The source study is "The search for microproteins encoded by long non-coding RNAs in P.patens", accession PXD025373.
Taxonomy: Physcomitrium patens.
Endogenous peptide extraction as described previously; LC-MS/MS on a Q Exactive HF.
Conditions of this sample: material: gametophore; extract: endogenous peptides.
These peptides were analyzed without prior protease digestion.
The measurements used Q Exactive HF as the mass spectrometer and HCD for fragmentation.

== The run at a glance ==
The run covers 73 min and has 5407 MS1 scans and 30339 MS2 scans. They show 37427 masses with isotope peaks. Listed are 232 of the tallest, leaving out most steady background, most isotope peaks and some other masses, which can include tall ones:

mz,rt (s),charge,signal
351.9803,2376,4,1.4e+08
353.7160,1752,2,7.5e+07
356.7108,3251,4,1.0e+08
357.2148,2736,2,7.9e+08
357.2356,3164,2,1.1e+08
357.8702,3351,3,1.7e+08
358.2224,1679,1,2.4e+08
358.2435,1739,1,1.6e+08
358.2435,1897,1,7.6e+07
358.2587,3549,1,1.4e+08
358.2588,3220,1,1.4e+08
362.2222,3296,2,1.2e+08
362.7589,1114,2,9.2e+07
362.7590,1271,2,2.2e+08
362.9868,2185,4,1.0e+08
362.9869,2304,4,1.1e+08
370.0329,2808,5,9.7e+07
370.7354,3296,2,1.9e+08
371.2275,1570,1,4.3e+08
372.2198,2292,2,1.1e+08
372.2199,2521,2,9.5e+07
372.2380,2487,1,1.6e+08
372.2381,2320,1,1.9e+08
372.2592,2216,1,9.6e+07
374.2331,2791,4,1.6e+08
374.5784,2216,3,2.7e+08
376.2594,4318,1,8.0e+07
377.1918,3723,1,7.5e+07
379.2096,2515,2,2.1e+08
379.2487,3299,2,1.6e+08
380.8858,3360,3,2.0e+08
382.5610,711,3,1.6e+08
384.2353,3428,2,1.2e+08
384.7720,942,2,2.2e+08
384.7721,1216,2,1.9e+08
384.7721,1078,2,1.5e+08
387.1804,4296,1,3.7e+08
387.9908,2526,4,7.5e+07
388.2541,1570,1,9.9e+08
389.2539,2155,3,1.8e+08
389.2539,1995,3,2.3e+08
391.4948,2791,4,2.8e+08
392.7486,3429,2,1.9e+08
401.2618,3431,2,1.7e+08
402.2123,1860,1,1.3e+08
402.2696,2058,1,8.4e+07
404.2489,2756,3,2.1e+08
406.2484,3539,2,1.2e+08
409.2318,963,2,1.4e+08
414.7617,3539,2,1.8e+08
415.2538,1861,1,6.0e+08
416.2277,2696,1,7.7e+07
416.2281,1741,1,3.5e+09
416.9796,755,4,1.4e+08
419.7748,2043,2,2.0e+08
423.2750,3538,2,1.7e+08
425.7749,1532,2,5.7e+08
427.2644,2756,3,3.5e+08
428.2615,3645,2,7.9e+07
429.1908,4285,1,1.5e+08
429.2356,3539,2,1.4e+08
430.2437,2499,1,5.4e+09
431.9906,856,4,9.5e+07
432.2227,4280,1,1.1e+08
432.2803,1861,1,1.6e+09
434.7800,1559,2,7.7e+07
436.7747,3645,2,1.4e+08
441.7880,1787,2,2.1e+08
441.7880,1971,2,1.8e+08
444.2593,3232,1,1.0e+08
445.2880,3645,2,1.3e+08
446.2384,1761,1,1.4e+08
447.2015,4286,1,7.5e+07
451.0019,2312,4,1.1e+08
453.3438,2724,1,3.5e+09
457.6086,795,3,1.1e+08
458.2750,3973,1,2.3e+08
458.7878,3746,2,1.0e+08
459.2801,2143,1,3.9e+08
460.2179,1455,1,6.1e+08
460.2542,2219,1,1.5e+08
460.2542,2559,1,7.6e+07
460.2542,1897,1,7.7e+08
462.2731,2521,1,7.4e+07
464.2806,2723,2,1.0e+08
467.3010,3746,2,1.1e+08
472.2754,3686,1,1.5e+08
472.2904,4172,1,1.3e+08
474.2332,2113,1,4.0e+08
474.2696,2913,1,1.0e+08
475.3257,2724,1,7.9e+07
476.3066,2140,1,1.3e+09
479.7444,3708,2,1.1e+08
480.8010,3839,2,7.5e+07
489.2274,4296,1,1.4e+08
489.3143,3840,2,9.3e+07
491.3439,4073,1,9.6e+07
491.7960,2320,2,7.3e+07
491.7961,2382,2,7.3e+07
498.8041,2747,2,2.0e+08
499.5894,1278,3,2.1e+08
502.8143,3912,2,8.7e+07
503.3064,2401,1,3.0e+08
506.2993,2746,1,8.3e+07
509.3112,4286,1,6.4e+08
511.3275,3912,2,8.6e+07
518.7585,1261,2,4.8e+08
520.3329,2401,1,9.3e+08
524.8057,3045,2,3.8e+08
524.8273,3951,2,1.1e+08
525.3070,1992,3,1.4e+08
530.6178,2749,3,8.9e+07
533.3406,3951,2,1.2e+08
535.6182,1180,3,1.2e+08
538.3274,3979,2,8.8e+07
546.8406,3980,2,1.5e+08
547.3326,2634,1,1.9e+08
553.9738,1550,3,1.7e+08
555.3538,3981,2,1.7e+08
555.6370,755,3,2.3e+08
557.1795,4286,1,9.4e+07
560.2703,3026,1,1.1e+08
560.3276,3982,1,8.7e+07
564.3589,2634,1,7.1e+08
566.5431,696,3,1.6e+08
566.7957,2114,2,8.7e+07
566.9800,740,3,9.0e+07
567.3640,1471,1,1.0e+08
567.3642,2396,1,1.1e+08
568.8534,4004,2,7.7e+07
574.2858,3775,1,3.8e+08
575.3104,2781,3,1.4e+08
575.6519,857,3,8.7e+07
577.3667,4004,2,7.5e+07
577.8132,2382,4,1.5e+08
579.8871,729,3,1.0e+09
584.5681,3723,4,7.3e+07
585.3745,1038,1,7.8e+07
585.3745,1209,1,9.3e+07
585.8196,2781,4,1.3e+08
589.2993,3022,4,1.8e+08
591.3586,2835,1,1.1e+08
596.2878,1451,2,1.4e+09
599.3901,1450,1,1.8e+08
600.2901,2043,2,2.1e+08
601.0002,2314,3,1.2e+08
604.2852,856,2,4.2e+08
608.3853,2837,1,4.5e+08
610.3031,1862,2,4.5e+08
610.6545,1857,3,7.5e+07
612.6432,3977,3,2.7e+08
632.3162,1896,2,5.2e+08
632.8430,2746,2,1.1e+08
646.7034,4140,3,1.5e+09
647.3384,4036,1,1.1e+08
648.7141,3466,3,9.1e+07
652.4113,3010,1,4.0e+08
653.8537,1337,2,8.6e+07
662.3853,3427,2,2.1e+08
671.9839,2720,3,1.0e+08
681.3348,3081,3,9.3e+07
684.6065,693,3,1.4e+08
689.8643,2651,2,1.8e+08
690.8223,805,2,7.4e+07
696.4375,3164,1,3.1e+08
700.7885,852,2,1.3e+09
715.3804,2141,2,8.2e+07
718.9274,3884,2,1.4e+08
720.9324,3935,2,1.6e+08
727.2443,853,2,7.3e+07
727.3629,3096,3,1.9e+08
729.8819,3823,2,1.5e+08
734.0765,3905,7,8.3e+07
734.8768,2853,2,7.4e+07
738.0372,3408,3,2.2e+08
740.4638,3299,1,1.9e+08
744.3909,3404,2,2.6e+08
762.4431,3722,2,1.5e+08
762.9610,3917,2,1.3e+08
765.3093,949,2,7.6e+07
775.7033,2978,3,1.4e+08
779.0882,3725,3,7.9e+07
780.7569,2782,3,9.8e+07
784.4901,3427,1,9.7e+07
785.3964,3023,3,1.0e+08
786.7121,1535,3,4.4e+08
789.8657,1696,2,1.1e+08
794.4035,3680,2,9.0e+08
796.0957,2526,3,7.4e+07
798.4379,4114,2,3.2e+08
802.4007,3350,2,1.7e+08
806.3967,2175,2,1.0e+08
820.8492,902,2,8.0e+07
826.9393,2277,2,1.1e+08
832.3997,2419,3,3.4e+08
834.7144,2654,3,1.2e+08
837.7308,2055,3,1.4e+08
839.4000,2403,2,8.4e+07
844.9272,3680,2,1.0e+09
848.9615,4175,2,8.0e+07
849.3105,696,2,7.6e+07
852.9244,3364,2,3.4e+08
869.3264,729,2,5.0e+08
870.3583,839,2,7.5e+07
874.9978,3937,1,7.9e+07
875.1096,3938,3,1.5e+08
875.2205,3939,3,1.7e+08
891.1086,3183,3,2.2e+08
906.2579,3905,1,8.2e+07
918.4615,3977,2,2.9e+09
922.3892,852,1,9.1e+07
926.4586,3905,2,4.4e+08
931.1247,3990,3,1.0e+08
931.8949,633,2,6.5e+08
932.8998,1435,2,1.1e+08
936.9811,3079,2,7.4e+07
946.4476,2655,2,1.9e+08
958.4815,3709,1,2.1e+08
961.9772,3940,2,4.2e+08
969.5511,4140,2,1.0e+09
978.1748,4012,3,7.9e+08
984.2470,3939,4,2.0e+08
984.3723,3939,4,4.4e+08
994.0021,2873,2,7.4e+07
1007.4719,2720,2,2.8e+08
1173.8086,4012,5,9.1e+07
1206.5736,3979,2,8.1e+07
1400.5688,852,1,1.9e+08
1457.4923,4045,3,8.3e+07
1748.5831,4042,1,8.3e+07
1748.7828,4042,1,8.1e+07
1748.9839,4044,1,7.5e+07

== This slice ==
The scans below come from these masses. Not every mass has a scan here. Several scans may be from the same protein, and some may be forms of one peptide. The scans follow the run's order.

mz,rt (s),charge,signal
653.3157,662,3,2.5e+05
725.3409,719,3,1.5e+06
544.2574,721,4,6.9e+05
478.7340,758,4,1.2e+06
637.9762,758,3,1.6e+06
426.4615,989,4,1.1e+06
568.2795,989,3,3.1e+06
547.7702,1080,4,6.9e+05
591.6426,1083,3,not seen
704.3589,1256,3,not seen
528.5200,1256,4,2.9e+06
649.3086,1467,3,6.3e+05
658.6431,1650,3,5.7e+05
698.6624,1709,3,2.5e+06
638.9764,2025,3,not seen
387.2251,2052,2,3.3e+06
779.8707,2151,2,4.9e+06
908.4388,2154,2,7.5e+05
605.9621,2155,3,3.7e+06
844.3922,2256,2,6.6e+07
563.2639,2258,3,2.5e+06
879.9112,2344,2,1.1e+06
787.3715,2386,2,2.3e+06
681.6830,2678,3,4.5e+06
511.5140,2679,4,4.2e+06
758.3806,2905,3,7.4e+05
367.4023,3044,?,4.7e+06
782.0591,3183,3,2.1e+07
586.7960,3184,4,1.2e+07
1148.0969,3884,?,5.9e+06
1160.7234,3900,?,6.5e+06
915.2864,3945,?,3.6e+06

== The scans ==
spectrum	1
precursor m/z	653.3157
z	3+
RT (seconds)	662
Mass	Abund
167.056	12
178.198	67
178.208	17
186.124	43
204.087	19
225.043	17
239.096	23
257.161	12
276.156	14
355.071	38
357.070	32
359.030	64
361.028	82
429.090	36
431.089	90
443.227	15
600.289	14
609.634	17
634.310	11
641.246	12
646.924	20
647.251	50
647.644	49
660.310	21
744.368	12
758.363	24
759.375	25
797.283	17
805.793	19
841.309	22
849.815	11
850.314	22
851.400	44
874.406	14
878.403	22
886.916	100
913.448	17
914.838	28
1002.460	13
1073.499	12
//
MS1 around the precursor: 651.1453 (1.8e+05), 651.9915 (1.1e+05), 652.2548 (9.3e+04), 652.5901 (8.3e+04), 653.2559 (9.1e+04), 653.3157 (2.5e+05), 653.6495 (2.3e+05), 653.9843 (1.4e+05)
Interpreted peaks: y6 (660.310), y7 (759.375), y8 (874.406), y9 (1002.460), y10 (1073.499), y14 2+ (758.363), y16 2+ (851.400), y17 2+ (886.916), y18 3+ (634.310), b2 (186.124), b3 (257.161), b5 (443.227), b12 2+ (600.289), b18 2+ (913.448), y17-NH3 2+ (878.403), parent-NH3 3+ (647.644)
Best match: GKAGEAQDKAQDVGRDAQN
How sure: almost certain
From: Uncharacterized protein (LOC112279820, A0A2K1KWK7)

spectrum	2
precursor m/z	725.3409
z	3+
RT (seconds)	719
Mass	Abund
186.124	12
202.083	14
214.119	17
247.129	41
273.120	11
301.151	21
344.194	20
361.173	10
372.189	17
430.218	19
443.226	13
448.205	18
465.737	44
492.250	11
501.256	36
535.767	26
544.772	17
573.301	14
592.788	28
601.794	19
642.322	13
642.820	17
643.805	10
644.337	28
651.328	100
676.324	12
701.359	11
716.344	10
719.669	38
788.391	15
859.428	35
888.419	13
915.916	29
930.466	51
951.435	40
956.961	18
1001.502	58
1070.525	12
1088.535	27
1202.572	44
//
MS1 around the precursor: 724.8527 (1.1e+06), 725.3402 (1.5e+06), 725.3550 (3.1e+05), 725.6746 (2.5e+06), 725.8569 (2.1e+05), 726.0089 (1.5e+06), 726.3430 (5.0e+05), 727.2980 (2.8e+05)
Interpreted peaks: y8 (888.419), y17 2+ (915.916), y18 2+ (951.435), b4 (344.194), b7 2+ (301.151), b13 2+ (643.805), b19 2+ (956.961), parent-NH3 3+ (719.669)
Best match: SGKAGEAQDKAQDVGRDAQNE
How sure: highly likely
From: Uncharacterized protein (LOC112279820, A0A2K1KWK7)
Probable co-eluting peptide: GSTAKQAGSAAASNVE, 2+, precursor 724.85. Ions: y2 (247.129), y3 (361.173), y4 (448.205), b6 (573.301), b7 (644.337), b8 (701.359), b9 (788.391), b10 (859.428), b11 (930.466), b12 (1001.502), b13 (1088.535), b14 (1202.572)

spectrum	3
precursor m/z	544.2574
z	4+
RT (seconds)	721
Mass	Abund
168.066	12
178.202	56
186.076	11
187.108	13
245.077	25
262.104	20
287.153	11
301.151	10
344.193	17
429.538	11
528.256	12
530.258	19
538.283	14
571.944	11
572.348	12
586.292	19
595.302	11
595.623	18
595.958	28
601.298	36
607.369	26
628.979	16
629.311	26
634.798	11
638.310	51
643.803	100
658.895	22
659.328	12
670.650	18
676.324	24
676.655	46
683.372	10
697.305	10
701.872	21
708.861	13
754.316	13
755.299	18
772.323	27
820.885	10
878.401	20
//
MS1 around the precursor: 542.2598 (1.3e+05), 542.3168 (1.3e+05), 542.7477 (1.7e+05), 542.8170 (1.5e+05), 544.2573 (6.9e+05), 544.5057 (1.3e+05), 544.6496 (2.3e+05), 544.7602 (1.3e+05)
The same neutral mass as scan 2, at another charge and at about the same time. Shared peaks include that scan's b4, b7 2+ and b13 2+.
Interpreted peaks: y2 (262.104), b4 (344.193), b6 (530.258), b7 (601.298), b7 2+ (301.151), b12 2+ (586.292), b13 2+ (643.803), b13 3+ (429.538), b17 3+ (571.944), b18 3+ (595.623), b19 3+ (638.310), b20 3+ (676.324), y2-NH3 (245.077), y7-NH3 (772.323), y16-H2O 2+ (878.401), b13-H2O 2+ (634.798), b18 3+ iso1 (595.958), b20 3+ iso1 (676.655)
Best match: SGKAGEAQDKAQDVGRDAQNE
How sure: highly likely
From: Uncharacterized protein (LOC112279820, A0A2K1KWK7)

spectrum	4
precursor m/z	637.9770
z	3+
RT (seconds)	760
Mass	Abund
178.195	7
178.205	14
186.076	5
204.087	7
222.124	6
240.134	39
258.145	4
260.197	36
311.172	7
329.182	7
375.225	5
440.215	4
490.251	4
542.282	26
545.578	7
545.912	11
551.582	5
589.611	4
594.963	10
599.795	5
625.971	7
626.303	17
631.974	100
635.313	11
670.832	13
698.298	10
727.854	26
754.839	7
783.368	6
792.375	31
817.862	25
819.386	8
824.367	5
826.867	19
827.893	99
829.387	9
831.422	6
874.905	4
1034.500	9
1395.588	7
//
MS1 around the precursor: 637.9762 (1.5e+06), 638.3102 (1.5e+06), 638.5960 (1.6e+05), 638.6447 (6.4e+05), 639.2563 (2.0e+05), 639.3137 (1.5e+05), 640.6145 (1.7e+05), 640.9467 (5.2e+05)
Interpreted peaks: y2 (260.197), y3 (375.225), y10 2+ (542.282), y11 2+ (599.795), y12 2+ (635.313), y13 2+ (670.832), y14 2+ (727.854), y15 2+ (792.375), y16 2+ (827.893), y17 3+ (594.963), b2 (258.145), b3 (329.182), b16 2+ (826.867), y12-H2O 2+ (626.303), y15-H2O 2+ (783.368), y16-NH3 2+ (819.386), b2-H2O (240.134), b3-H2O (311.172), b4-H2O (440.215), b16-H2O 2+ (817.862), b17-NH3 2+ (874.905), parent-H2O 3+ (631.974)
Best match: EKAENAADGARDTAHDLK
How sure: almost certain
From: Uncharacterized protein (LOC112279820, A0A2K1KWK7)

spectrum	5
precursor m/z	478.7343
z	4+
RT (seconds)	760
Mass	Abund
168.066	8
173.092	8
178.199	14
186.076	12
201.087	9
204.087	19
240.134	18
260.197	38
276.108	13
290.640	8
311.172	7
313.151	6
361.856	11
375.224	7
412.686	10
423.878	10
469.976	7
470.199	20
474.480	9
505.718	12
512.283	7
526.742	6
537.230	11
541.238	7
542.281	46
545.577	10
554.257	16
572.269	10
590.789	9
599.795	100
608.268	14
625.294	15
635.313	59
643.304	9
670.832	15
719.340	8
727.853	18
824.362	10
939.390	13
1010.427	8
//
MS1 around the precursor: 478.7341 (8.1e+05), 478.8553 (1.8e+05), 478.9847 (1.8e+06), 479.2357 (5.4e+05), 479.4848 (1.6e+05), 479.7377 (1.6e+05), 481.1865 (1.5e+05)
The same neutral mass as scan 4, in a different charge state and at about the same time. The peaks in common include scan 4's y2, y3, y10 2+, y11 2+, y12 2+, y13 2+ and y14 2+.
Interpreted peaks: y2 (260.197), y3 (375.224), y4 (512.283), y10 2+ (542.281), y10 3+ (361.856), y11 2+ (599.795), y12 2+ (635.313), y12 3+ (423.878), y13 2+ (670.832), y14 2+ (727.853), b5 (572.269), b6 (643.304), y11-H2O 2+ (590.789), y14-NH3 2+ (719.340), b2-H2O (240.134), b3-H2O (311.172), b5-H2O (554.257), b6-H2O (625.294), b6-H2O 2+ (313.151), parent-NH3 4+ (474.480), internal TA (173.092), internal AE (201.087)
Best match: EKAENAADGARDTAHDLK
How sure: highly likely
From: Uncharacterized protein (LOC112279820, A0A2K1KWK7)

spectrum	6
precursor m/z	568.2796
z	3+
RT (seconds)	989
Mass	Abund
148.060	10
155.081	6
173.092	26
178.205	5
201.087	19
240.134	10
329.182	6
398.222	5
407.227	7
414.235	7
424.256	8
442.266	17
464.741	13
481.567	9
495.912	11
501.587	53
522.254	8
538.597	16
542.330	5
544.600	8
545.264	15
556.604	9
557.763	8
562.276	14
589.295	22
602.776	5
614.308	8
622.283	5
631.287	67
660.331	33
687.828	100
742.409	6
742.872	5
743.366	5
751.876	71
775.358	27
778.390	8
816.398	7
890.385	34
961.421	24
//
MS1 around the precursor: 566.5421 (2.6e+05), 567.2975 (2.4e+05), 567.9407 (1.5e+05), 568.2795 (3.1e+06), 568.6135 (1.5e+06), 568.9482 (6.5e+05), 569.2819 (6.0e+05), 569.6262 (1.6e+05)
Interpreted peaks: y1 (148.060), y5 (589.295), y6 (660.331), y7 (775.358), y8 (890.385), y9 (961.421), y10 2+ (545.264), y11 2+ (602.776), y12 2+ (631.287), y13 2+ (687.828), y14 2+ (751.876), y14 3+ (501.587), y15 2+ (816.398), y15 3+ (544.600), b2 (201.087), b3 (329.182), b4 (442.266), b7 (742.409), b8 2+ (407.227), b9 2+ (464.741), b10 2+ (522.254), b15 2+ (778.390), y12-H2O 2+ (622.283), y14-H2O 2+ (742.872), y14-NH3 2+ (743.366), b4-H2O (424.256), b8-H2O 2+ (398.222), a2 (173.092), parent-H2O 3+ (562.276), internal KLGD (414.235)
Best match: AEKLGDKADDAGRDLE
How sure: almost certain
From: Uncharacterized protein (LOC112279820, A0A2K1KWK7)

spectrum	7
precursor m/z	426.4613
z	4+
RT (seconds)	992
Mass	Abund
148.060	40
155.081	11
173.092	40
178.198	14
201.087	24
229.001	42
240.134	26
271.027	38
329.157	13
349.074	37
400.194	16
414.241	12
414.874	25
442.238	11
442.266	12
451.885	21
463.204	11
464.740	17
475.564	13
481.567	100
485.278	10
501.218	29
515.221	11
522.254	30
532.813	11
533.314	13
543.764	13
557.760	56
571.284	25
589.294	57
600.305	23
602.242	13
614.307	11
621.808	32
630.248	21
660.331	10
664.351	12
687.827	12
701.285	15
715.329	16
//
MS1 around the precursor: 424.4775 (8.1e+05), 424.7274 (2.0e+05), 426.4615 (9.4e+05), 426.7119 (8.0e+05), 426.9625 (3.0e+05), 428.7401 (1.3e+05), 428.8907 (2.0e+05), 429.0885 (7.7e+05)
The same neutral mass as scan 6, at another charge and at about the same time. Shared peaks include scan 6's b2, b4, b9 2+, b10 2+, y1, y5, y6 and y13 2+.
Interpreted peaks: y1 (148.060), y5 (589.294), y6 (660.331), y13 2+ (687.827), b2 (201.087), b4 (442.266), b9 2+ (464.740), b10 2+ (522.254), b14 3+ (481.567), y5-H2O (571.284), a2 (173.092), internal GRD (329.157), internal DAGR (400.194), internal GRDL (442.238)
Best match: AEKLGDKADDAGRDLE
How sure: almost certain
From: Uncharacterized protein (LOC112279820, A0A2K1KWK7)

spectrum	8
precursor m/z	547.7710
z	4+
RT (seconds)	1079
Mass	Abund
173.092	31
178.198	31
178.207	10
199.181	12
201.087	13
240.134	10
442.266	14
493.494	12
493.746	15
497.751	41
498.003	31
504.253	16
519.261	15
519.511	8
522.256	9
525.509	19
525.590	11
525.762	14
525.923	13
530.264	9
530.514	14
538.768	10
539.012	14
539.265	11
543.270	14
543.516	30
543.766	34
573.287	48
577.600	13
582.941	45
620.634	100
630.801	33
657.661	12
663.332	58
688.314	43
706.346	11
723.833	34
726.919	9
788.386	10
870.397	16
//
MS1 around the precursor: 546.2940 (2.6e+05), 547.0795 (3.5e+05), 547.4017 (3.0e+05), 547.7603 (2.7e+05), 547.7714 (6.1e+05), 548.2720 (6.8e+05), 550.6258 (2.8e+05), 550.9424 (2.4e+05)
Against scan 6, this peptide measures about 485.24 Da heavier. Recurring here: that scan's b2, b4 and b10 2+. Shifted by that mass, divided by the ion's charge: scan 6's y14 3+ to 663.332 (y19 3+ here), y15 3+ to 706.346 (y20 3+ here).
Interpreted peaks: y5 (504.253), y11 2+ (573.287), y12 2+ (630.801), y13 2+ (688.314), y14 2+ (723.833), y15 3+ (525.590), y17 3+ (582.941), y18 3+ (620.634), y19 3+ (663.332), y19 4+ (497.751), y20 3+ (706.346), b2 (201.087), b4 (442.266), b10 2+ (522.256), b15 3+ (519.261), a2 (173.092), parent-H2O 4+ (543.270), parent-NH3 4+ (543.516), y19 4+ iso1 (498.003), y15 3+ iso1 (525.923), parent-NH3 4+ iso1 (543.766)
Best match: AEKLGDKADDAGRDLEGSARN
How sure: almost certain
From: Uncharacterized protein (LOC112279820, A0A2K1KWK7)

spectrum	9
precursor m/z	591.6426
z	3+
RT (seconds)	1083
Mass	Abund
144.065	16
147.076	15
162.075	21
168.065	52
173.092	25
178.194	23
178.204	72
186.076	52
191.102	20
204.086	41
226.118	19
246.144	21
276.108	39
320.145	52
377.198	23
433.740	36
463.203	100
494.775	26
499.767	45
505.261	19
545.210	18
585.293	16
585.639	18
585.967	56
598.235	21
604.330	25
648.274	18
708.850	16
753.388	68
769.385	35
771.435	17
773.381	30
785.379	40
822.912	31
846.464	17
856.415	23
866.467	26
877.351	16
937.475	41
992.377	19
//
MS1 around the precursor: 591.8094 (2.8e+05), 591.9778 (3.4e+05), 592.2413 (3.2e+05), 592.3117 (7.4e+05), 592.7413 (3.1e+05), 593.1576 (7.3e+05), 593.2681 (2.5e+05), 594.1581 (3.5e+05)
Interpreted peaks: y2 (147.076), y5 (505.261), y6 (604.330), y8 (846.464), y10 2+ (494.775), y16 2+ (773.381), y17 2+ (822.912), b8 (785.379), b9 (856.415), b12 2+ (585.293), parent-H2O 3+ (585.639), parent-NH3 3+ (585.967)
Best match: KVENAAGDAANKVKETAG
How sure: almost certain
From: Uncharacterized protein (LOC112279820, A0A2K1KWK7)

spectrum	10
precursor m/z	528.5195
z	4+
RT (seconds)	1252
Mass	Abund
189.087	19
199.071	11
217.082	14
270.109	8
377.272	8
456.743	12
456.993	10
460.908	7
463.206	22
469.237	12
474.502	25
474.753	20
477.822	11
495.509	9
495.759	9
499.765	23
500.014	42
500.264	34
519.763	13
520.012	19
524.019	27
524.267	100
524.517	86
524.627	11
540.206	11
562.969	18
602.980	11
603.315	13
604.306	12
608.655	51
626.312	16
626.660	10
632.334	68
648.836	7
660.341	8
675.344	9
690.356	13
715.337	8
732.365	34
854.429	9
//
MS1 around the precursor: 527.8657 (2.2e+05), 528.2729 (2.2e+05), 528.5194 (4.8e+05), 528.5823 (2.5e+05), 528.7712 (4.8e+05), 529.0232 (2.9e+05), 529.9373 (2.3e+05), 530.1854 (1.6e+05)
Interpreted peaks: y5 (604.306), y6 (675.344), y7 (732.365), y14 3+ (524.627), y15 3+ (562.969), y16 3+ (608.655), y16 4+ (456.743), y17 3+ (632.334), y17 4+ (474.502), y18 4+ (499.765), b2 (217.082), b5 (540.206), b11 2+ (626.312), b12 2+ (690.356), b18 3+ (660.341), y7-NH3 (715.337), b2-H2O (199.071), b3-H2O (270.109), a2 (189.087), parent-H2O 4+ (524.019), parent-NH3 4+ (524.267), y16 4+ iso1 (456.993), y17 4+ iso1 (474.753), y18 4+ iso1 (500.014), y18 4+ iso2 (500.264), parent-NH3 4+ iso1 (524.517)
Best match: DTAHDLKRDAQKGADRISN
How sure: almost certain
From: Uncharacterized protein (LOC112279820, A0A2K1KWK7)

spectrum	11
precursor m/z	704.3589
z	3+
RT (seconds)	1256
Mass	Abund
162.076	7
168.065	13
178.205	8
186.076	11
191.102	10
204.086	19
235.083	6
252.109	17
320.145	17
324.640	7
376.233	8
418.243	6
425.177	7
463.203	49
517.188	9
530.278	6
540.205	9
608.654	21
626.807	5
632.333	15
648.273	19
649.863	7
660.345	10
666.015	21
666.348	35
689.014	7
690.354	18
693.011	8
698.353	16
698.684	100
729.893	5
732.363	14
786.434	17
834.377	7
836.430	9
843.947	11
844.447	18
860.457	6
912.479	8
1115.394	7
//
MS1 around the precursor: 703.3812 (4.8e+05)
The same neutral mass as scan 10, at another charge and at about the same time. Shared peaks include scan 10's b5, b12 2+, y7, y16 3+ and y17 3+.
Interpreted peaks: y7 (732.363), y8 (860.457), y10 2+ (530.278), y13 2+ (729.893), y14 2+ (786.434), y15 2+ (843.947), y16 2+ (912.479), y16 3+ (608.654), y17 3+ (632.333), y18 3+ (666.015), b4 (425.177), b5 (540.205), b12 2+ (690.354), b4-H2O 2+ (204.086), parent-H2O 3+ (698.353), parent-NH3 3+ (698.684), y18 3+ iso1 (666.348), y15 2+ iso1 (844.447)
Best match: DTAHDLKRDAQKGADRISN
How sure: highly likely
From: Uncharacterized protein (LOC112279820, A0A2K1KWK7)

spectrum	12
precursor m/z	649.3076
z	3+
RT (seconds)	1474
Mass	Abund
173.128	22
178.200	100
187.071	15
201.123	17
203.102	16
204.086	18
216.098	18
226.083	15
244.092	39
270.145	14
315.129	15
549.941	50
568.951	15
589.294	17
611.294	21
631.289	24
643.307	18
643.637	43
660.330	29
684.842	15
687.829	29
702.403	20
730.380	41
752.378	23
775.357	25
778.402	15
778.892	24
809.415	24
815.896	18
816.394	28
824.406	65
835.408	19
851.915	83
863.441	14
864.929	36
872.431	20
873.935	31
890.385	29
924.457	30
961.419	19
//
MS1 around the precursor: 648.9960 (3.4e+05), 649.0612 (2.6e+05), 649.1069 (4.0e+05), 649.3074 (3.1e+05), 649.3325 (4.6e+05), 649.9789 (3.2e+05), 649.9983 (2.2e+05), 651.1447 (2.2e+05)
Against scan 6, this peptide measures about 243.08 Da heavier. Recurring here: that scan's y5, y6, y7, y8, y9, y12 2+, y13 2+ and y15 2+.
Interpreted peaks: y5 (589.294), y6 (660.330), y7 (775.357), y8 (890.385), y9 (961.419), y12 2+ (631.289), y13 2+ (687.829), y15 2+ (816.394), y16 2+ (851.915), y17 3+ (611.294), b2 (244.092), b3 (315.129), b2-H2O (226.083), a2 (216.098), parent-H2O 3+ (643.307), parent-NH3 3+ (643.637)
Best match: NEAEKLGDKADDAGRDLE
How sure: almost certain
From: Uncharacterized protein (LOC112279820, A0A2K1KWK7)

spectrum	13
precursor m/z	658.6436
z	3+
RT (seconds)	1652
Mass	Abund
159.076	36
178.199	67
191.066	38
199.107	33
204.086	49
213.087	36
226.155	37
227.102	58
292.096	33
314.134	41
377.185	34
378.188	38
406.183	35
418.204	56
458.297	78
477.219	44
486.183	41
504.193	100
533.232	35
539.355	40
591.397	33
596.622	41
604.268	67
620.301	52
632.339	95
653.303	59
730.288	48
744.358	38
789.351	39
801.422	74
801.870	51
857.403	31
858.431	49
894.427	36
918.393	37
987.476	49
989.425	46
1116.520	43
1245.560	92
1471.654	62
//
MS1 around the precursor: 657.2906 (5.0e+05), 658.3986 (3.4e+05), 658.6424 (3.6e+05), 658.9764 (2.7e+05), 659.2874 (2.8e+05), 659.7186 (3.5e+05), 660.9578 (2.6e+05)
Interpreted peaks: y4 (418.204), y5 (533.232), y6 (604.268), y8 (789.351), y9 (918.393), y10 (989.425), y14 2+ (744.358), y15 2+ (801.870), y17 2+ (894.427), y17 3+ (596.622), y18 3+ (620.301), b8 (857.403), a2 (159.076)
Best match: DAGKDLQEKAENAADGARD
How sure: almost certain
From: Uncharacterized protein (LOC112279820, A0A2K1KWK7)
Probable co-eluting peptide: TPPPAPAPEEEEPEPDTGD, 3+, precursor 658.95. Ions: y2 (191.066), b2 (199.107), y5 (504.193), b7 (632.339), y7 (730.288), b9 (858.431), b10 (987.476), b11 (1116.520), b12 (1245.560), b14 (1471.654)

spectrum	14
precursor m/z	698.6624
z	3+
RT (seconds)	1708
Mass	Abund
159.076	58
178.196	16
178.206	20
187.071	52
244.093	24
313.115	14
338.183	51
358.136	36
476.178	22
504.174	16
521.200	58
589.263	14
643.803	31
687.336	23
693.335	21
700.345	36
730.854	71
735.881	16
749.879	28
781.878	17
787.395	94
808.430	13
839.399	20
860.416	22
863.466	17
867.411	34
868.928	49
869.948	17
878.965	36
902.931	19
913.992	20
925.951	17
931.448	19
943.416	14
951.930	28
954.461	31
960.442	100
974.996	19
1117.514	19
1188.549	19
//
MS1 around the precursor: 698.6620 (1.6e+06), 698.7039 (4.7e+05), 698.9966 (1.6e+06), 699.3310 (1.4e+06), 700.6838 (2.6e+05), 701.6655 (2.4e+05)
Interpreted peaks: y8 (860.416), y9 (931.448), y11 (1117.514), y12 (1188.549), y14 2+ (687.336), y15 2+ (730.854), y16 2+ (787.395), y17 2+ (868.928), y18 2+ (925.951), y19 2+ (954.461), b2 (187.071), b3 (244.093), b4 (358.136), b5 (521.200), b18 2+ (902.931), b19 2+ (960.442), b5-NH3 (504.174), b19-NH3 2+ (951.930), a2 (159.076)
Best match: DAGNYLSGKAGEAQDKAQDVG
How sure: almost certain
From: Uncharacterized protein (LOC112279820, A0A2K1KWK7)

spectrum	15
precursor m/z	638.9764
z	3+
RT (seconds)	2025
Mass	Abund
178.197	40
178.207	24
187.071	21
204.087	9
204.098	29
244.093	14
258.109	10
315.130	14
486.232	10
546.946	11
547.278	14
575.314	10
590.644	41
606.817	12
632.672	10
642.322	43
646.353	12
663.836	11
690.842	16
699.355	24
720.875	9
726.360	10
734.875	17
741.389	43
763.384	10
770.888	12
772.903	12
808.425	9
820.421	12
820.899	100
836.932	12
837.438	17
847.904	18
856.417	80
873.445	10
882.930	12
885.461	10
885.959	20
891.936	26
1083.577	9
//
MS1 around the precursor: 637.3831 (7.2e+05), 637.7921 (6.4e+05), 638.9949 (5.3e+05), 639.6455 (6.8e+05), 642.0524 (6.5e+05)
Interpreted peaks: y2 (204.098), b4 (486.232), b6 (642.322), b7 (741.389), b8 (856.417), b10 (1083.577), b11 2+ (606.817), b12 2+ (663.836), b13 2+ (699.355), b14 2+ (734.875), b15 2+ (763.384), b16 2+ (820.899), b18 2+ (891.936), y2-NH3 (187.071), y3-NH3 (258.109), b13-NH3 2+ (690.842), b14-NH3 2+ (726.360), b17-NH3 2+ (847.904), b18-H2O 2+ (882.930), internal EN (244.093), internal ENA (315.130)
Best match: RAEEGVVDKVENAAGDAAN
How sure: almost certain
From: Uncharacterized protein (LOC112279820, A0A2K1KWK7)

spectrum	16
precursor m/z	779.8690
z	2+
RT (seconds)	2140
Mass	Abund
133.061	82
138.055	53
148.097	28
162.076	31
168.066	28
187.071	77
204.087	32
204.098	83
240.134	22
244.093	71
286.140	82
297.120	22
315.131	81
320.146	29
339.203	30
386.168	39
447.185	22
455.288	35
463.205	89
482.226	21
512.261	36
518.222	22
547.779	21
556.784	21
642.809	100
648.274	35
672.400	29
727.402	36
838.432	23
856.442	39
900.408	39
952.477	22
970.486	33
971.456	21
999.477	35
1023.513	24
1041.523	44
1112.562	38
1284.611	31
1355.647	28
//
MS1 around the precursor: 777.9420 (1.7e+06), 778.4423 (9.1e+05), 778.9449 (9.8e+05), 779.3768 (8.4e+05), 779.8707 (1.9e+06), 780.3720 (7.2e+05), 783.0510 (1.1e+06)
Against scan 15, the neutral mass is about 356.18 Da lighter. The peaks in common include scan 15's y2. Shifted by that mass, divided by the ion's charge: that scan's b6 to 286.140 (b3 here), b10 to 727.402 (b7 here), b14 2+ to 556.784 (b11 2+ here), b16 2+ to 642.809 (b13 2+ here).
Interpreted peaks: y1 (133.061), y2 (204.098), y5 (447.185), y6 (518.222), b2 (187.071), b3 (286.140), b7 (727.402), b8 (856.442), b9 (970.486), b10 (1041.523), b11 (1112.562), b11 2+ (556.784), b13 (1284.611), b13 2+ (642.809), b14 (1355.647), b5-H2O (482.226), b8-H2O (838.432), b9-H2O (952.477), b10-H2O (1023.513), b10-H2O 2+ (512.261), b11-H2O 2+ (547.779), internal EN (244.093), internal ENA-H2O (297.120), internal ENA (315.131), internal ENAA (386.168)
Best match: EGVVDKVENAAGDAAN
How sure: almost certain
From: Uncharacterized protein (LOC112279820, A0A2K1KWK7)

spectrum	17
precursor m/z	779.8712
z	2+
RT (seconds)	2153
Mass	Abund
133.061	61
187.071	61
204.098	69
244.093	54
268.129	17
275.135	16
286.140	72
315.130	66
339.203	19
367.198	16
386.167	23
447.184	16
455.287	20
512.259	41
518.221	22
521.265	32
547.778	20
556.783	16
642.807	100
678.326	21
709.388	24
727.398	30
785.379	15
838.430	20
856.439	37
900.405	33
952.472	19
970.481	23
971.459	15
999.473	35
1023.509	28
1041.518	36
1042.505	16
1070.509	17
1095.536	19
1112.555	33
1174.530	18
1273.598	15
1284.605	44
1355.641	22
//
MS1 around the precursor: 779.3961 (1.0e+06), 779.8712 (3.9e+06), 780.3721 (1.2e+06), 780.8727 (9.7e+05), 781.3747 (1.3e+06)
The same precursor as scan 16 and at about the same time. Recurring here: that scan's b11 2+, b13, b13 2+, b14, y1, y2, y5 and y6.
Interpreted peaks: y1 (133.061), y2 (204.098), y3 (275.135), y5 (447.184), y6 (518.221), y12 (1174.530), y13 (1273.598), b2 (187.071), b3 (286.140), b7 (727.398), b8 (856.439), b9 (970.481), b10 (1041.518), b10 2+ (521.265), b11 (1112.555), b11 2+ (556.783), b13 (1284.605), b13 2+ (642.807), b14 (1355.641), b14 2+ (678.326), b3-H2O (268.129), b4-H2O (367.198), b7-H2O (709.388), b8-H2O (838.430), b9-H2O (952.472), b10-H2O (1023.509), b10-H2O 2+ (512.259), b11-NH3 (1095.536), b11-H2O 2+ (547.778), internal EN (244.093), internal ENA (315.130), internal ENAA (386.167)
Best match: EGVVDKVENAAGDAAN
How sure: almost certain
From: Uncharacterized protein (LOC112279820, A0A2K1KWK7)

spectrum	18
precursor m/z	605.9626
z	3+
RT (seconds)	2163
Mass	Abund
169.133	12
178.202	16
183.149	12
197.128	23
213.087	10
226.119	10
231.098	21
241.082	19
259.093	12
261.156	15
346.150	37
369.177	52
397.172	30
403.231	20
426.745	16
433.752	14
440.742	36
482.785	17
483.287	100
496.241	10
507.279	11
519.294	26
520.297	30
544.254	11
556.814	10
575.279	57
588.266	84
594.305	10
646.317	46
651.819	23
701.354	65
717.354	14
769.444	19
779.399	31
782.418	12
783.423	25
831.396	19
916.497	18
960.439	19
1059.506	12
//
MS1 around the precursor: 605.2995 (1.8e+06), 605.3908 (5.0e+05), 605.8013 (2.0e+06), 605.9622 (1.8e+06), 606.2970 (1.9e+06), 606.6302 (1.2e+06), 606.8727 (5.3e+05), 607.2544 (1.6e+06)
Interpreted peaks: y2 (261.156), y4 (403.231), y6 (575.279), y7 (646.317), y8 (717.354), y9 (831.396), y10 (960.439), y11 (1059.506), y12 2+ (594.305), y13 2+ (651.819), y14 2+ (701.354), y16 2+ (779.399), b2 (259.093), b2-H2O (241.082), b4-H2O (397.172), b5-H2O (496.241), a2 (231.098)
Best match: EEGVVDKVENAAGDAANK
How sure: almost certain
From: Uncharacterized protein (LOC112279820, A0A2K1KWK7)

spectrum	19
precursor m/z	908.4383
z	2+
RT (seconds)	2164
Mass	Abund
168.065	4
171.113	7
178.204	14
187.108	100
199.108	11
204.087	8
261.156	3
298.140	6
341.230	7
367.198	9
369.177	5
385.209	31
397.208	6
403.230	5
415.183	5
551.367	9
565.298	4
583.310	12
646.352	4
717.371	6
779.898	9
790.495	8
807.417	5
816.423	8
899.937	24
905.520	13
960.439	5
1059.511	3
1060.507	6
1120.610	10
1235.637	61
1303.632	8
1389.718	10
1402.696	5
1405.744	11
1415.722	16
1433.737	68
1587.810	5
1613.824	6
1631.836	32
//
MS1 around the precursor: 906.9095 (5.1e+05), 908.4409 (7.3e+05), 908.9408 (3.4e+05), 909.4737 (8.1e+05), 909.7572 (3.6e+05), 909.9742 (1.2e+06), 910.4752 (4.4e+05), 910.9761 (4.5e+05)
Same neutral mass as scan 18, in a different charge state and at about the same time. The peaks in common include scan 18's y2, y4, y10 and y11.
Interpreted peaks: y2 (261.156), y4 (403.230), y10 (960.439), y11 (1059.511), b4 (415.183)
Best match: EEGVVDKVENAAGDAANK
How sure: highly likely
From: Uncharacterized protein (LOC112279820, A0A2K1KWK7)

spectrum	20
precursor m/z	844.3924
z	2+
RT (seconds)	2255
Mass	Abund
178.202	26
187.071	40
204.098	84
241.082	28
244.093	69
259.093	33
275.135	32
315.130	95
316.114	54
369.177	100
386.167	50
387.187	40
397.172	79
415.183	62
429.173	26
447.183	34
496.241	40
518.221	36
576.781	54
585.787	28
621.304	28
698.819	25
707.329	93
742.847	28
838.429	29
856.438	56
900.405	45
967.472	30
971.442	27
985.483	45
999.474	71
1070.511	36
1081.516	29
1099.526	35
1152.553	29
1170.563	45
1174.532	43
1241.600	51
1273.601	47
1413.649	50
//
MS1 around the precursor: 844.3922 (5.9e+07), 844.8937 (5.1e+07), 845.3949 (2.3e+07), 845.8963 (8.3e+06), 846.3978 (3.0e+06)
Against scan 18, the neutral mass is about 128.10 Da lighter. Shared peaks include scan 18's b2. Shifted by that mass: that scan's y4 to 275.135 (y3 here), y6 to 447.183 (y5 here), y7 to 518.221 (y6 here).
Interpreted peaks: y2 (204.098), y3 (275.135), y5 (447.183), y6 (518.221), y12 (1174.532), y13 (1273.601), b2 (259.093), b3 (316.114), b4 (415.183), b8 (856.438), b9 (985.483), b10 (1099.526), b11 (1170.563), b11 2+ (585.787), b12 (1241.600), b12 2+ (621.304), b14 (1413.649), b14 2+ (707.329), b15 2+ (742.847), y2-NH3 (187.071), y5-H2O (429.173), b2-H2O (241.082), b4-H2O (397.172), b5-H2O (496.241), b8-H2O (838.429), b9-H2O (967.472), b10-H2O (1081.516), b11-H2O (1152.553), b11-H2O 2+ (576.781), b14-NH3 2+ (698.819), a4 (387.187), internal EN (244.093), internal ENA (315.130), internal ENAA (386.167)
Best match: EEGVVDKVENAAGDAAN
How sure: almost certain
From: Uncharacterized protein (LOC112279820, A0A2K1KWK7)

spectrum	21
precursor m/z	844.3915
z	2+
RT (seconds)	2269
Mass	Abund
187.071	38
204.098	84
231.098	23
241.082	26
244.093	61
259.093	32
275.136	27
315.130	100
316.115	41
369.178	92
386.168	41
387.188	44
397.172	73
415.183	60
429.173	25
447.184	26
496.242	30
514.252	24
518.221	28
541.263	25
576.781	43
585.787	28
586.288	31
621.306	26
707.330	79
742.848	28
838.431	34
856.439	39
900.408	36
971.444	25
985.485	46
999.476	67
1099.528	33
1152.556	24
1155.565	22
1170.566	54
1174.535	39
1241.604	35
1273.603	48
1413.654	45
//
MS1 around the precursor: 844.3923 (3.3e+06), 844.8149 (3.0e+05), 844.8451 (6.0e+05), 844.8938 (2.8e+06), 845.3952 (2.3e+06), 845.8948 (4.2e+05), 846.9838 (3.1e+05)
The same precursor as scan 20 and at about the same time. Shared peaks include that scan's b14 2+, b15 2+, y2, y3, y5, y6, y12 and y13.
Interpreted peaks: y2 (204.098), y3 (275.136), y5 (447.184), y6 (518.221), y12 (1174.535), y13 (1273.603), b2 (259.093), b3 (316.115), b4 (415.183), b5 (514.252), b8 (856.439), b9 (985.485), b10 (1099.528), b11 (1170.566), b11 2+ (585.787), b12 (1241.604), b12 2+ (621.306), b14 (1413.654), b14 2+ (707.330), b15 2+ (742.848), y2-NH3 (187.071), y5-H2O (429.173), b2-H2O (241.082), b4-H2O (397.172), b5-H2O (496.242), b8-H2O (838.431), b10-H2O 2+ (541.263), b11-H2O (1152.556), b11-H2O 2+ (576.781), a2 (231.098), a4 (387.188), internal EN (244.093), internal ENA (315.130), internal ENAA (386.168), b11 2+ iso1 (586.288)
Best match: EEGVVDKVENAAGDAAN
How sure: almost certain
From: Uncharacterized protein (LOC112279820, A0A2K1KWK7)

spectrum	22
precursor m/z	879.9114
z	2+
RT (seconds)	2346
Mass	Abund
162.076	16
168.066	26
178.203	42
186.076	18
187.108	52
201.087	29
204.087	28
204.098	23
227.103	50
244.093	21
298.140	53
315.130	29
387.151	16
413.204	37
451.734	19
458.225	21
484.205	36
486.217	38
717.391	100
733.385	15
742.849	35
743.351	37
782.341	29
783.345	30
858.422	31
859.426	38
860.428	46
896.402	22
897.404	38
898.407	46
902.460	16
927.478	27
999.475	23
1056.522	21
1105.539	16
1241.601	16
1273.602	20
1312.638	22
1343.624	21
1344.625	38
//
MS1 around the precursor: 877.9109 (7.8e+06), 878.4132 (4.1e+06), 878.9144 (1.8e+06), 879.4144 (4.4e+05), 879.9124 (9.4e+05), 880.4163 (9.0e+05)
Relative to scan 20, the neutral mass is about 71.04 Da heavier. The peaks in common include that scan's y2 and y13. Shifted by that mass: scan 20's b3 to 387.151 (b4 here), b4 to 486.217 (b5 here), b8 to 927.478 (b9 here), b9 to 1056.522 (b10 here), b11 to 1241.601 (b12 here).
Interpreted peaks: y2 (204.098), y13 (1273.602), b2 (201.087), b4 (387.151), b5 (486.217), b9 (927.478), b10 (1056.522), b12 (1241.601), b13 (1312.638), b15 2+ (742.849), a5 (458.225), b15 2+ iso1 (743.351)
Best match: AEEGVVDKVENAAGDAAN
How sure: almost certain
From: Uncharacterized protein (LOC112279820, A0A2K1KWK7)

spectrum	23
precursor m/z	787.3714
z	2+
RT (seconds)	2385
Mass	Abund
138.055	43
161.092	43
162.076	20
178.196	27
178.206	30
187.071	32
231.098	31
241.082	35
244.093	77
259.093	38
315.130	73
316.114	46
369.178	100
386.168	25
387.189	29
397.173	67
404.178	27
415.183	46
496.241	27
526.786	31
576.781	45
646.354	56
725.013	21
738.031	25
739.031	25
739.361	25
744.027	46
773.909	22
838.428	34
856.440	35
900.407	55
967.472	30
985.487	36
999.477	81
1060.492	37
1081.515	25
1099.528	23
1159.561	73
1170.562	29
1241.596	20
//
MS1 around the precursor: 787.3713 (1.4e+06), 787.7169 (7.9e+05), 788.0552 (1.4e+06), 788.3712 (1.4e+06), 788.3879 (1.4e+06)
Compared with scan 21, this peptide measures about 114.04 Da lighter. The peaks in common include that scan's b2, b3, b4, b8, b9, b10, b11 and b12. Moved by the same mass: scan 21's y3 to 161.092 (y2 here), y6 to 404.178 (y5 here), y12 to 1060.492 (y11 here), y13 to 1159.561 (y12 here).
Interpreted peaks: y2 (161.092), y5 (404.178), y11 (1060.492), y12 (1159.561), b2 (259.093), b3 (316.114), b4 (415.183), b8 (856.440), b9 (985.487), b10 (1099.528), b11 (1170.562), b12 (1241.596), y4-H2O (315.130), y5-H2O (386.168), b2-H2O (241.082), b4-H2O (397.173), b5-H2O (496.241), b7-H2O (739.361), b8-H2O (838.428), b9-H2O (967.472), b10-H2O (1081.515), b11-H2O 2+ (576.781), a2 (231.098), a4 (387.189), internal EG (187.071), internal EN (244.093)
Best match: EEGVVDKVENAAGDAA
How sure: almost certain
From: Uncharacterized protein (LOC112279820, A0A2K1KWK7)

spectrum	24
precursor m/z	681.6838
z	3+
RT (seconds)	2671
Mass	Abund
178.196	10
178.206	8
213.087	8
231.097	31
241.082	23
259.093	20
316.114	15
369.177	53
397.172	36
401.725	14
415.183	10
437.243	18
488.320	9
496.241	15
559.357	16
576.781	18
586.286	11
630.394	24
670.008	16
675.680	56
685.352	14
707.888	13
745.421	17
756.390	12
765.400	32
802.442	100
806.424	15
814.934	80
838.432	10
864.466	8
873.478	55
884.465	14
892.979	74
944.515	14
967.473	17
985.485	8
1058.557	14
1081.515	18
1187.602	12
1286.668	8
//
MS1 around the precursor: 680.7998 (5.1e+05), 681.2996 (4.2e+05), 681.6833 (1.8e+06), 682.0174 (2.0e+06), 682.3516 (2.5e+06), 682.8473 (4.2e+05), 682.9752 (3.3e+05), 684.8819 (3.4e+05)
Relative to scan 18, the neutral mass is about 227.16 Da heavier. The peaks in common include scan 18's b2. Moved by the same mass: that scan's y2 to 488.320 (y4 here), y4 to 630.394 (y6 here), y6 to 802.442 (y8 here), y7 to 873.478 (y9 here), y8 to 944.515 (y10 here).
Interpreted peaks: y4 (488.320), y5 (559.357), y6 (630.394), y7 (745.421), y8 (802.442), y8 2+ (401.725), y9 (873.478), y9 2+ (437.243), y10 (944.515), y11 (1058.557), y12 (1187.602), y13 (1286.668), y14 2+ (707.888), y15 2+ (765.400), y16 2+ (814.934), y17 2+ (864.466), y18 2+ (892.979), b2 (259.093), b3 (316.114), b4 (415.183), b9 (985.485), y15-H2O 2+ (756.390), y16-NH3 2+ (806.424), y18-NH3 2+ (884.465), b2-H2O (241.082), b4-H2O (397.172), b5-H2O (496.241), b8-H2O (838.432), b9-H2O (967.473), b10-H2O (1081.515), b11-H2O 2+ (576.781), a2 (231.097), parent-H2O 3+ (675.680)
Best match: EEGVVDKVENAAGDAANKVK
How sure: almost certain
From: Uncharacterized protein (LOC112279820, A0A2K1KWK7)

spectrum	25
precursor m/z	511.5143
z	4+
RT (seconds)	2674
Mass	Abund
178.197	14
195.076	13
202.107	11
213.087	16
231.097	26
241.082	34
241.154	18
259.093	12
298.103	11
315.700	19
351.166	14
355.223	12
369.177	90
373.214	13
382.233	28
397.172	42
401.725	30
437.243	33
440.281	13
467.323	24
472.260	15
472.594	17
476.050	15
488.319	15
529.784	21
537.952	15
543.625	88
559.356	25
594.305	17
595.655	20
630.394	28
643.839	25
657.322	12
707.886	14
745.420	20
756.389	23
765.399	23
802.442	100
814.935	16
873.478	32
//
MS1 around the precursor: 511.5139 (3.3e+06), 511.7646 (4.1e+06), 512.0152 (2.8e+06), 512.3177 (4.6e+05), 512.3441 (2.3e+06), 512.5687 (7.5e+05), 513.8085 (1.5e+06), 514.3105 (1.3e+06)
Same neutral mass as scan 24, at another charge and at about the same time. Recurring here: scan 24's y7, y8, y8 2+, y9, y9 2+, y14 2+, y15 2+ and y16 2+.
Interpreted peaks: y4 (488.319), y5 (559.356), y6 (630.394), y6 2+ (315.700), y7 (745.420), y7 2+ (373.214), y8 (802.442), y8 2+ (401.725), y9 (873.478), y9 2+ (437.243), y11 2+ (529.784), y12 2+ (594.305), y13 2+ (643.839), y14 2+ (707.886), y14 3+ (472.260), y15 2+ (765.399), y16 2+ (814.935), y16 3+ (543.625), y18 3+ (595.655), b2 (259.093), y15-H2O 2+ (756.389), b2-H2O (241.082), b3-H2O (298.103), b4-H2O (397.172), a2 (231.097), y14 3+ iso1 (472.594)
Best match: EEGVVDKVENAAGDAANKVK
How sure: almost certain
From: Uncharacterized protein (LOC112279820, A0A2K1KWK7)

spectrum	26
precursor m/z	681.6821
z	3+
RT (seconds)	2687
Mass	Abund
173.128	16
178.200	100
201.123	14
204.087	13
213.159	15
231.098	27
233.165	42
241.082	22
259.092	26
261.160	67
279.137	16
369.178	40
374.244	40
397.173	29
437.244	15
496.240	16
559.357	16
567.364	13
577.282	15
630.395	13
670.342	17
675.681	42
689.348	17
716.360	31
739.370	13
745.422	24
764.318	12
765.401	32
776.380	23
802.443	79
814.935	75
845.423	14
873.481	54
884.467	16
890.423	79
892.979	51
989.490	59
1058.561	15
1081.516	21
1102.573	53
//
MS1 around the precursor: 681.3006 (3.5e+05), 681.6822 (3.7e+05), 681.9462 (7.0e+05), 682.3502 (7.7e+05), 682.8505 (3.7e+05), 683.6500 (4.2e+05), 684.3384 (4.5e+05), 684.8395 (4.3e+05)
Same neutral mass as scan 25, in a different charge state and at about the same time. The peaks in common include scan 25's y5, y6, y7, y8, y9, y9 2+, y15 2+ and y16 2+.
Interpreted peaks: y5 (559.357), y6 (630.395), y7 (745.422), y8 (802.443), y9 (873.481), y9 2+ (437.244), y11 (1058.561), y15 2+ (765.401), y16 2+ (814.935), y18 2+ (892.979), b2 (259.092), y18-NH3 2+ (884.467), b2-H2O (241.082), b4-H2O (397.173), b5-H2O (496.240), b7-H2O (739.370), b10-H2O (1081.516), b18-H2O 2+ (890.423), a2 (231.098), parent-H2O 3+ (675.681)
Best match: EEGVVDKVENAAGDAANKVK
How sure: highly likely
From: Uncharacterized protein (LOC112279820, A0A2K1KWK7)

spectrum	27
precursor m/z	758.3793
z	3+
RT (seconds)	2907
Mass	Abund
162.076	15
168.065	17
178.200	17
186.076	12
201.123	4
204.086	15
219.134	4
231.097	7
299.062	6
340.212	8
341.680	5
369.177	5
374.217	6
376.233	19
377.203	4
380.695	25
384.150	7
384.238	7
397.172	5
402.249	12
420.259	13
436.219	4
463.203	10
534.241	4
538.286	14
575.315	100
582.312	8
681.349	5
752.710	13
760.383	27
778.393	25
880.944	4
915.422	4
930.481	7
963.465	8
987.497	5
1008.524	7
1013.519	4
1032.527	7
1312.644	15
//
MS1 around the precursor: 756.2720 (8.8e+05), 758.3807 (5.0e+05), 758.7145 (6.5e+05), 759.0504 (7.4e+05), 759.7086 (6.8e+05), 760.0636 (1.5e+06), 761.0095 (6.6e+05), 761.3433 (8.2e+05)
Interpreted peaks: y3 (377.203), y10 (1032.527), b4-H2O (397.172), a2 (231.097), parent-NH3 3+ (752.710)
Best match: EEGVVDKVENAAGDAANKVKET
How sure: about even
From: Uncharacterized protein (LOC112279820, A0A2K1KWK7), if the peptide is right

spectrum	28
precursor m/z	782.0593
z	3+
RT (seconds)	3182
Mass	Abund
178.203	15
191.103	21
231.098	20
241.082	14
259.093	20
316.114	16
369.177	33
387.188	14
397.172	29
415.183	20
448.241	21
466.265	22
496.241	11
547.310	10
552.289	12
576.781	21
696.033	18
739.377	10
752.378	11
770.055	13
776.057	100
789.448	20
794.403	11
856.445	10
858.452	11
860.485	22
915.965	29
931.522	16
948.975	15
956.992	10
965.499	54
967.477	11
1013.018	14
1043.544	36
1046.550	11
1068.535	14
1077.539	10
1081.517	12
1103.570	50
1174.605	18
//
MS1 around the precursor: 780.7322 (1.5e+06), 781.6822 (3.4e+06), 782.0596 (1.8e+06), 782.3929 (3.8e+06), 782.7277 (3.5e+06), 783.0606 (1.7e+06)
Relative to scan 24, the neutral mass is about 301.13 Da heavier. The peaks in common include that scan's b2, b3 and b4. Shifted by that mass: that scan's y4 to 789.448 (y7 here), y5 to 860.485 (y8 here), y6 to 931.522 (y9 here), y7 to 1046.550 (y10 here), y8 to 1103.570 (y11 here).
Interpreted peaks: y2 (191.103), y4 (448.241), y5 (547.310), y7 (789.448), y8 (860.485), y9 (931.522), y9 2+ (466.265), y10 (1046.550), y11 (1103.570), y11 2+ (552.289), y12 (1174.605), y16 2+ (794.403), y17 2+ (858.452), y18 2+ (915.965), y19 2+ (965.499), y21 2+ (1043.544), y21 3+ (696.033), b2 (259.093), b3 (316.114), b4 (415.183), b8 (856.445), b19 2+ (948.975), b20 2+ (1013.018), b21 2+ (1077.539), y19-NH3 2+ (956.992), b2-H2O (241.082), b4-H2O (397.172), b5-H2O (496.241), b9-H2O (967.477), b10-H2O (1081.517), b11-H2O 2+ (576.781), b21-H2O 2+ (1068.535), a2 (231.098), a4 (387.188), parent-H2O 3+ (776.057)
Best match: EEGVVDKVENAAGDAANKVKETA
How sure: almost certain
From: Uncharacterized protein (LOC112279820, A0A2K1KWK7)

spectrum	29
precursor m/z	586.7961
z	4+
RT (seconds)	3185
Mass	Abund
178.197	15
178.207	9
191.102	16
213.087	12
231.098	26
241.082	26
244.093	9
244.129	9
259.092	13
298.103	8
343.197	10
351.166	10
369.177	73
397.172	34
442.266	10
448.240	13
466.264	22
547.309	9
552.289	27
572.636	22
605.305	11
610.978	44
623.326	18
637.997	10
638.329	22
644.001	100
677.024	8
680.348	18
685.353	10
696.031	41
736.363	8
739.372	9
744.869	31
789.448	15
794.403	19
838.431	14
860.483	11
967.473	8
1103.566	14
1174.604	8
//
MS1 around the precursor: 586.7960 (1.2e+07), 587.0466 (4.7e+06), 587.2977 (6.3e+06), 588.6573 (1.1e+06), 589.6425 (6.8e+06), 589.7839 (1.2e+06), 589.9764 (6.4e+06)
Same neutral mass as scan 28, in a different charge state and at about the same time. Shared peaks include scan 28's y7, y8, y9 2+, y11, y11 2+, y12, y16 2+ and y21 3+.
Interpreted peaks: y2 (191.102), y4 (448.240), y5 (547.309), y7 (789.448), y8 (860.483), y9 2+ (466.264), y11 (1103.566), y11 2+ (552.289), y12 (1174.604), y13 2+ (623.326), y14 2+ (680.348), y15 2+ (744.869), y16 2+ (794.403), y17 3+ (572.636), y18 3+ (610.978), y19 3+ (644.001), y20 3+ (677.024), y21 3+ (696.031), b2 (259.092), y15-NH3 2+ (736.363), b2-H2O (241.082), b3-H2O (298.103), b4-H2O (397.172), b8-H2O (838.431), b9-H2O (967.473), a2 (231.098), internal EN (244.093), internal DK (244.129), internal VDK (343.197), internal VVDK (442.266)
Best match: EEGVVDKVENAAGDAANKVKETA
How sure: almost certain
From: Uncharacterized protein (LOC112279820, A0A2K1KWK7)

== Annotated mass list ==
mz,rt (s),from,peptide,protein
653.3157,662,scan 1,GKAGEAQDKAQDVGRDAQN,Uncharacterized protein (A0A2K1KWK7)
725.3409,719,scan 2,SGKAGEAQDKAQDVGRDAQNE,Uncharacterized protein (A0A2K1KWK7)
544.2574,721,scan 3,SGKAGEAQDKAQDVGRDAQNE,Uncharacterized protein (A0A2K1KWK7)
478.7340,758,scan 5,EKAENAADGARDTAHDLK,Uncharacterized protein (A0A2K1KWK7)
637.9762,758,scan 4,EKAENAADGARDTAHDLK,Uncharacterized protein (A0A2K1KWK7)
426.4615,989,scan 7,AEKLGDKADDAGRDLE,Uncharacterized protein (A0A2K1KWK7)
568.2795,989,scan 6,AEKLGDKADDAGRDLE,Uncharacterized protein (A0A2K1KWK7)
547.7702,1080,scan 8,AEKLGDKADDAGRDLEGSARN,Uncharacterized protein (A0A2K1KWK7)
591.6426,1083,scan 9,KVENAAGDAANKVKETAG,Uncharacterized protein (A0A2K1KWK7)
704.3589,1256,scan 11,DTAHDLKRDAQKGADRISN,Uncharacterized protein (A0A2K1KWK7)
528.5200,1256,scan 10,DTAHDLKRDAQKGADRISN,Uncharacterized protein (A0A2K1KWK7)
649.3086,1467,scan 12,NEAEKLGDKADDAGRDLE,Uncharacterized protein (A0A2K1KWK7)
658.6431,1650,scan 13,DAGKDLQEKAENAADGARD,Uncharacterized protein (A0A2K1KWK7)
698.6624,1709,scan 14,DAGNYLSGKAGEAQDKAQDVG,Uncharacterized protein (A0A2K1KWK7)
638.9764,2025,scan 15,RAEEGVVDKVENAAGDAAN,Uncharacterized protein (A0A2K1KWK7)
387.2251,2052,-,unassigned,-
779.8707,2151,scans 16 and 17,EGVVDKVENAAGDAAN,Uncharacterized protein (A0A2K1KWK7)
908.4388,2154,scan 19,EEGVVDKVENAAGDAANK,Uncharacterized protein (A0A2K1KWK7)
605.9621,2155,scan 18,EEGVVDKVENAAGDAANK,Uncharacterized protein (A0A2K1KWK7)
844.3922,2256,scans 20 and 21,EEGVVDKVENAAGDAAN,Uncharacterized protein (A0A2K1KWK7)
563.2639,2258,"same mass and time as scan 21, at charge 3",EEGVVDKVENAAGDAAN,Uncharacterized protein (A0A2K1KWK7)
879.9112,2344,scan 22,AEEGVVDKVENAAGDAAN,Uncharacterized protein (A0A2K1KWK7)
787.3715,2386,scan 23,EEGVVDKVENAAGDAA,Uncharacterized protein (A0A2K1KWK7)
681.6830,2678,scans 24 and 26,EEGVVDKVENAAGDAANKVK,Uncharacterized protein (A0A2K1KWK7)
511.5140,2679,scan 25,EEGVVDKVENAAGDAANKVK,Uncharacterized protein (A0A2K1KWK7)
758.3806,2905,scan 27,EEGVVDKVENAAGDAANKVKET (uncertain),"Uncharacterized protein (A0A2K1KWK7), if the peptide is right"
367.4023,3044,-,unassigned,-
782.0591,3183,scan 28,EEGVVDKVENAAGDAANKVKETA,Uncharacterized protein (A0A2K1KWK7)
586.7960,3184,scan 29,EEGVVDKVENAAGDAANKVKETA,Uncharacterized protein (A0A2K1KWK7)
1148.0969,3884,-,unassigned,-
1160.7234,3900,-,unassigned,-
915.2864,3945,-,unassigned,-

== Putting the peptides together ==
- Scans 1, 2, 3, 4, 5, 6, 7, 8, 9, 10, 11, 12, 13, 14, 15, 16, 17, 18, 19, 20, 21, 22, 23, 24, 25, 26, 28 and 29: 18 peptides of Uncharacterized protein (LOC112279820, A0A2K1KWK7). These scans cover residues 59-84, 103-150 and 190-226 of its 226 residues. Scan 27 may belong here too.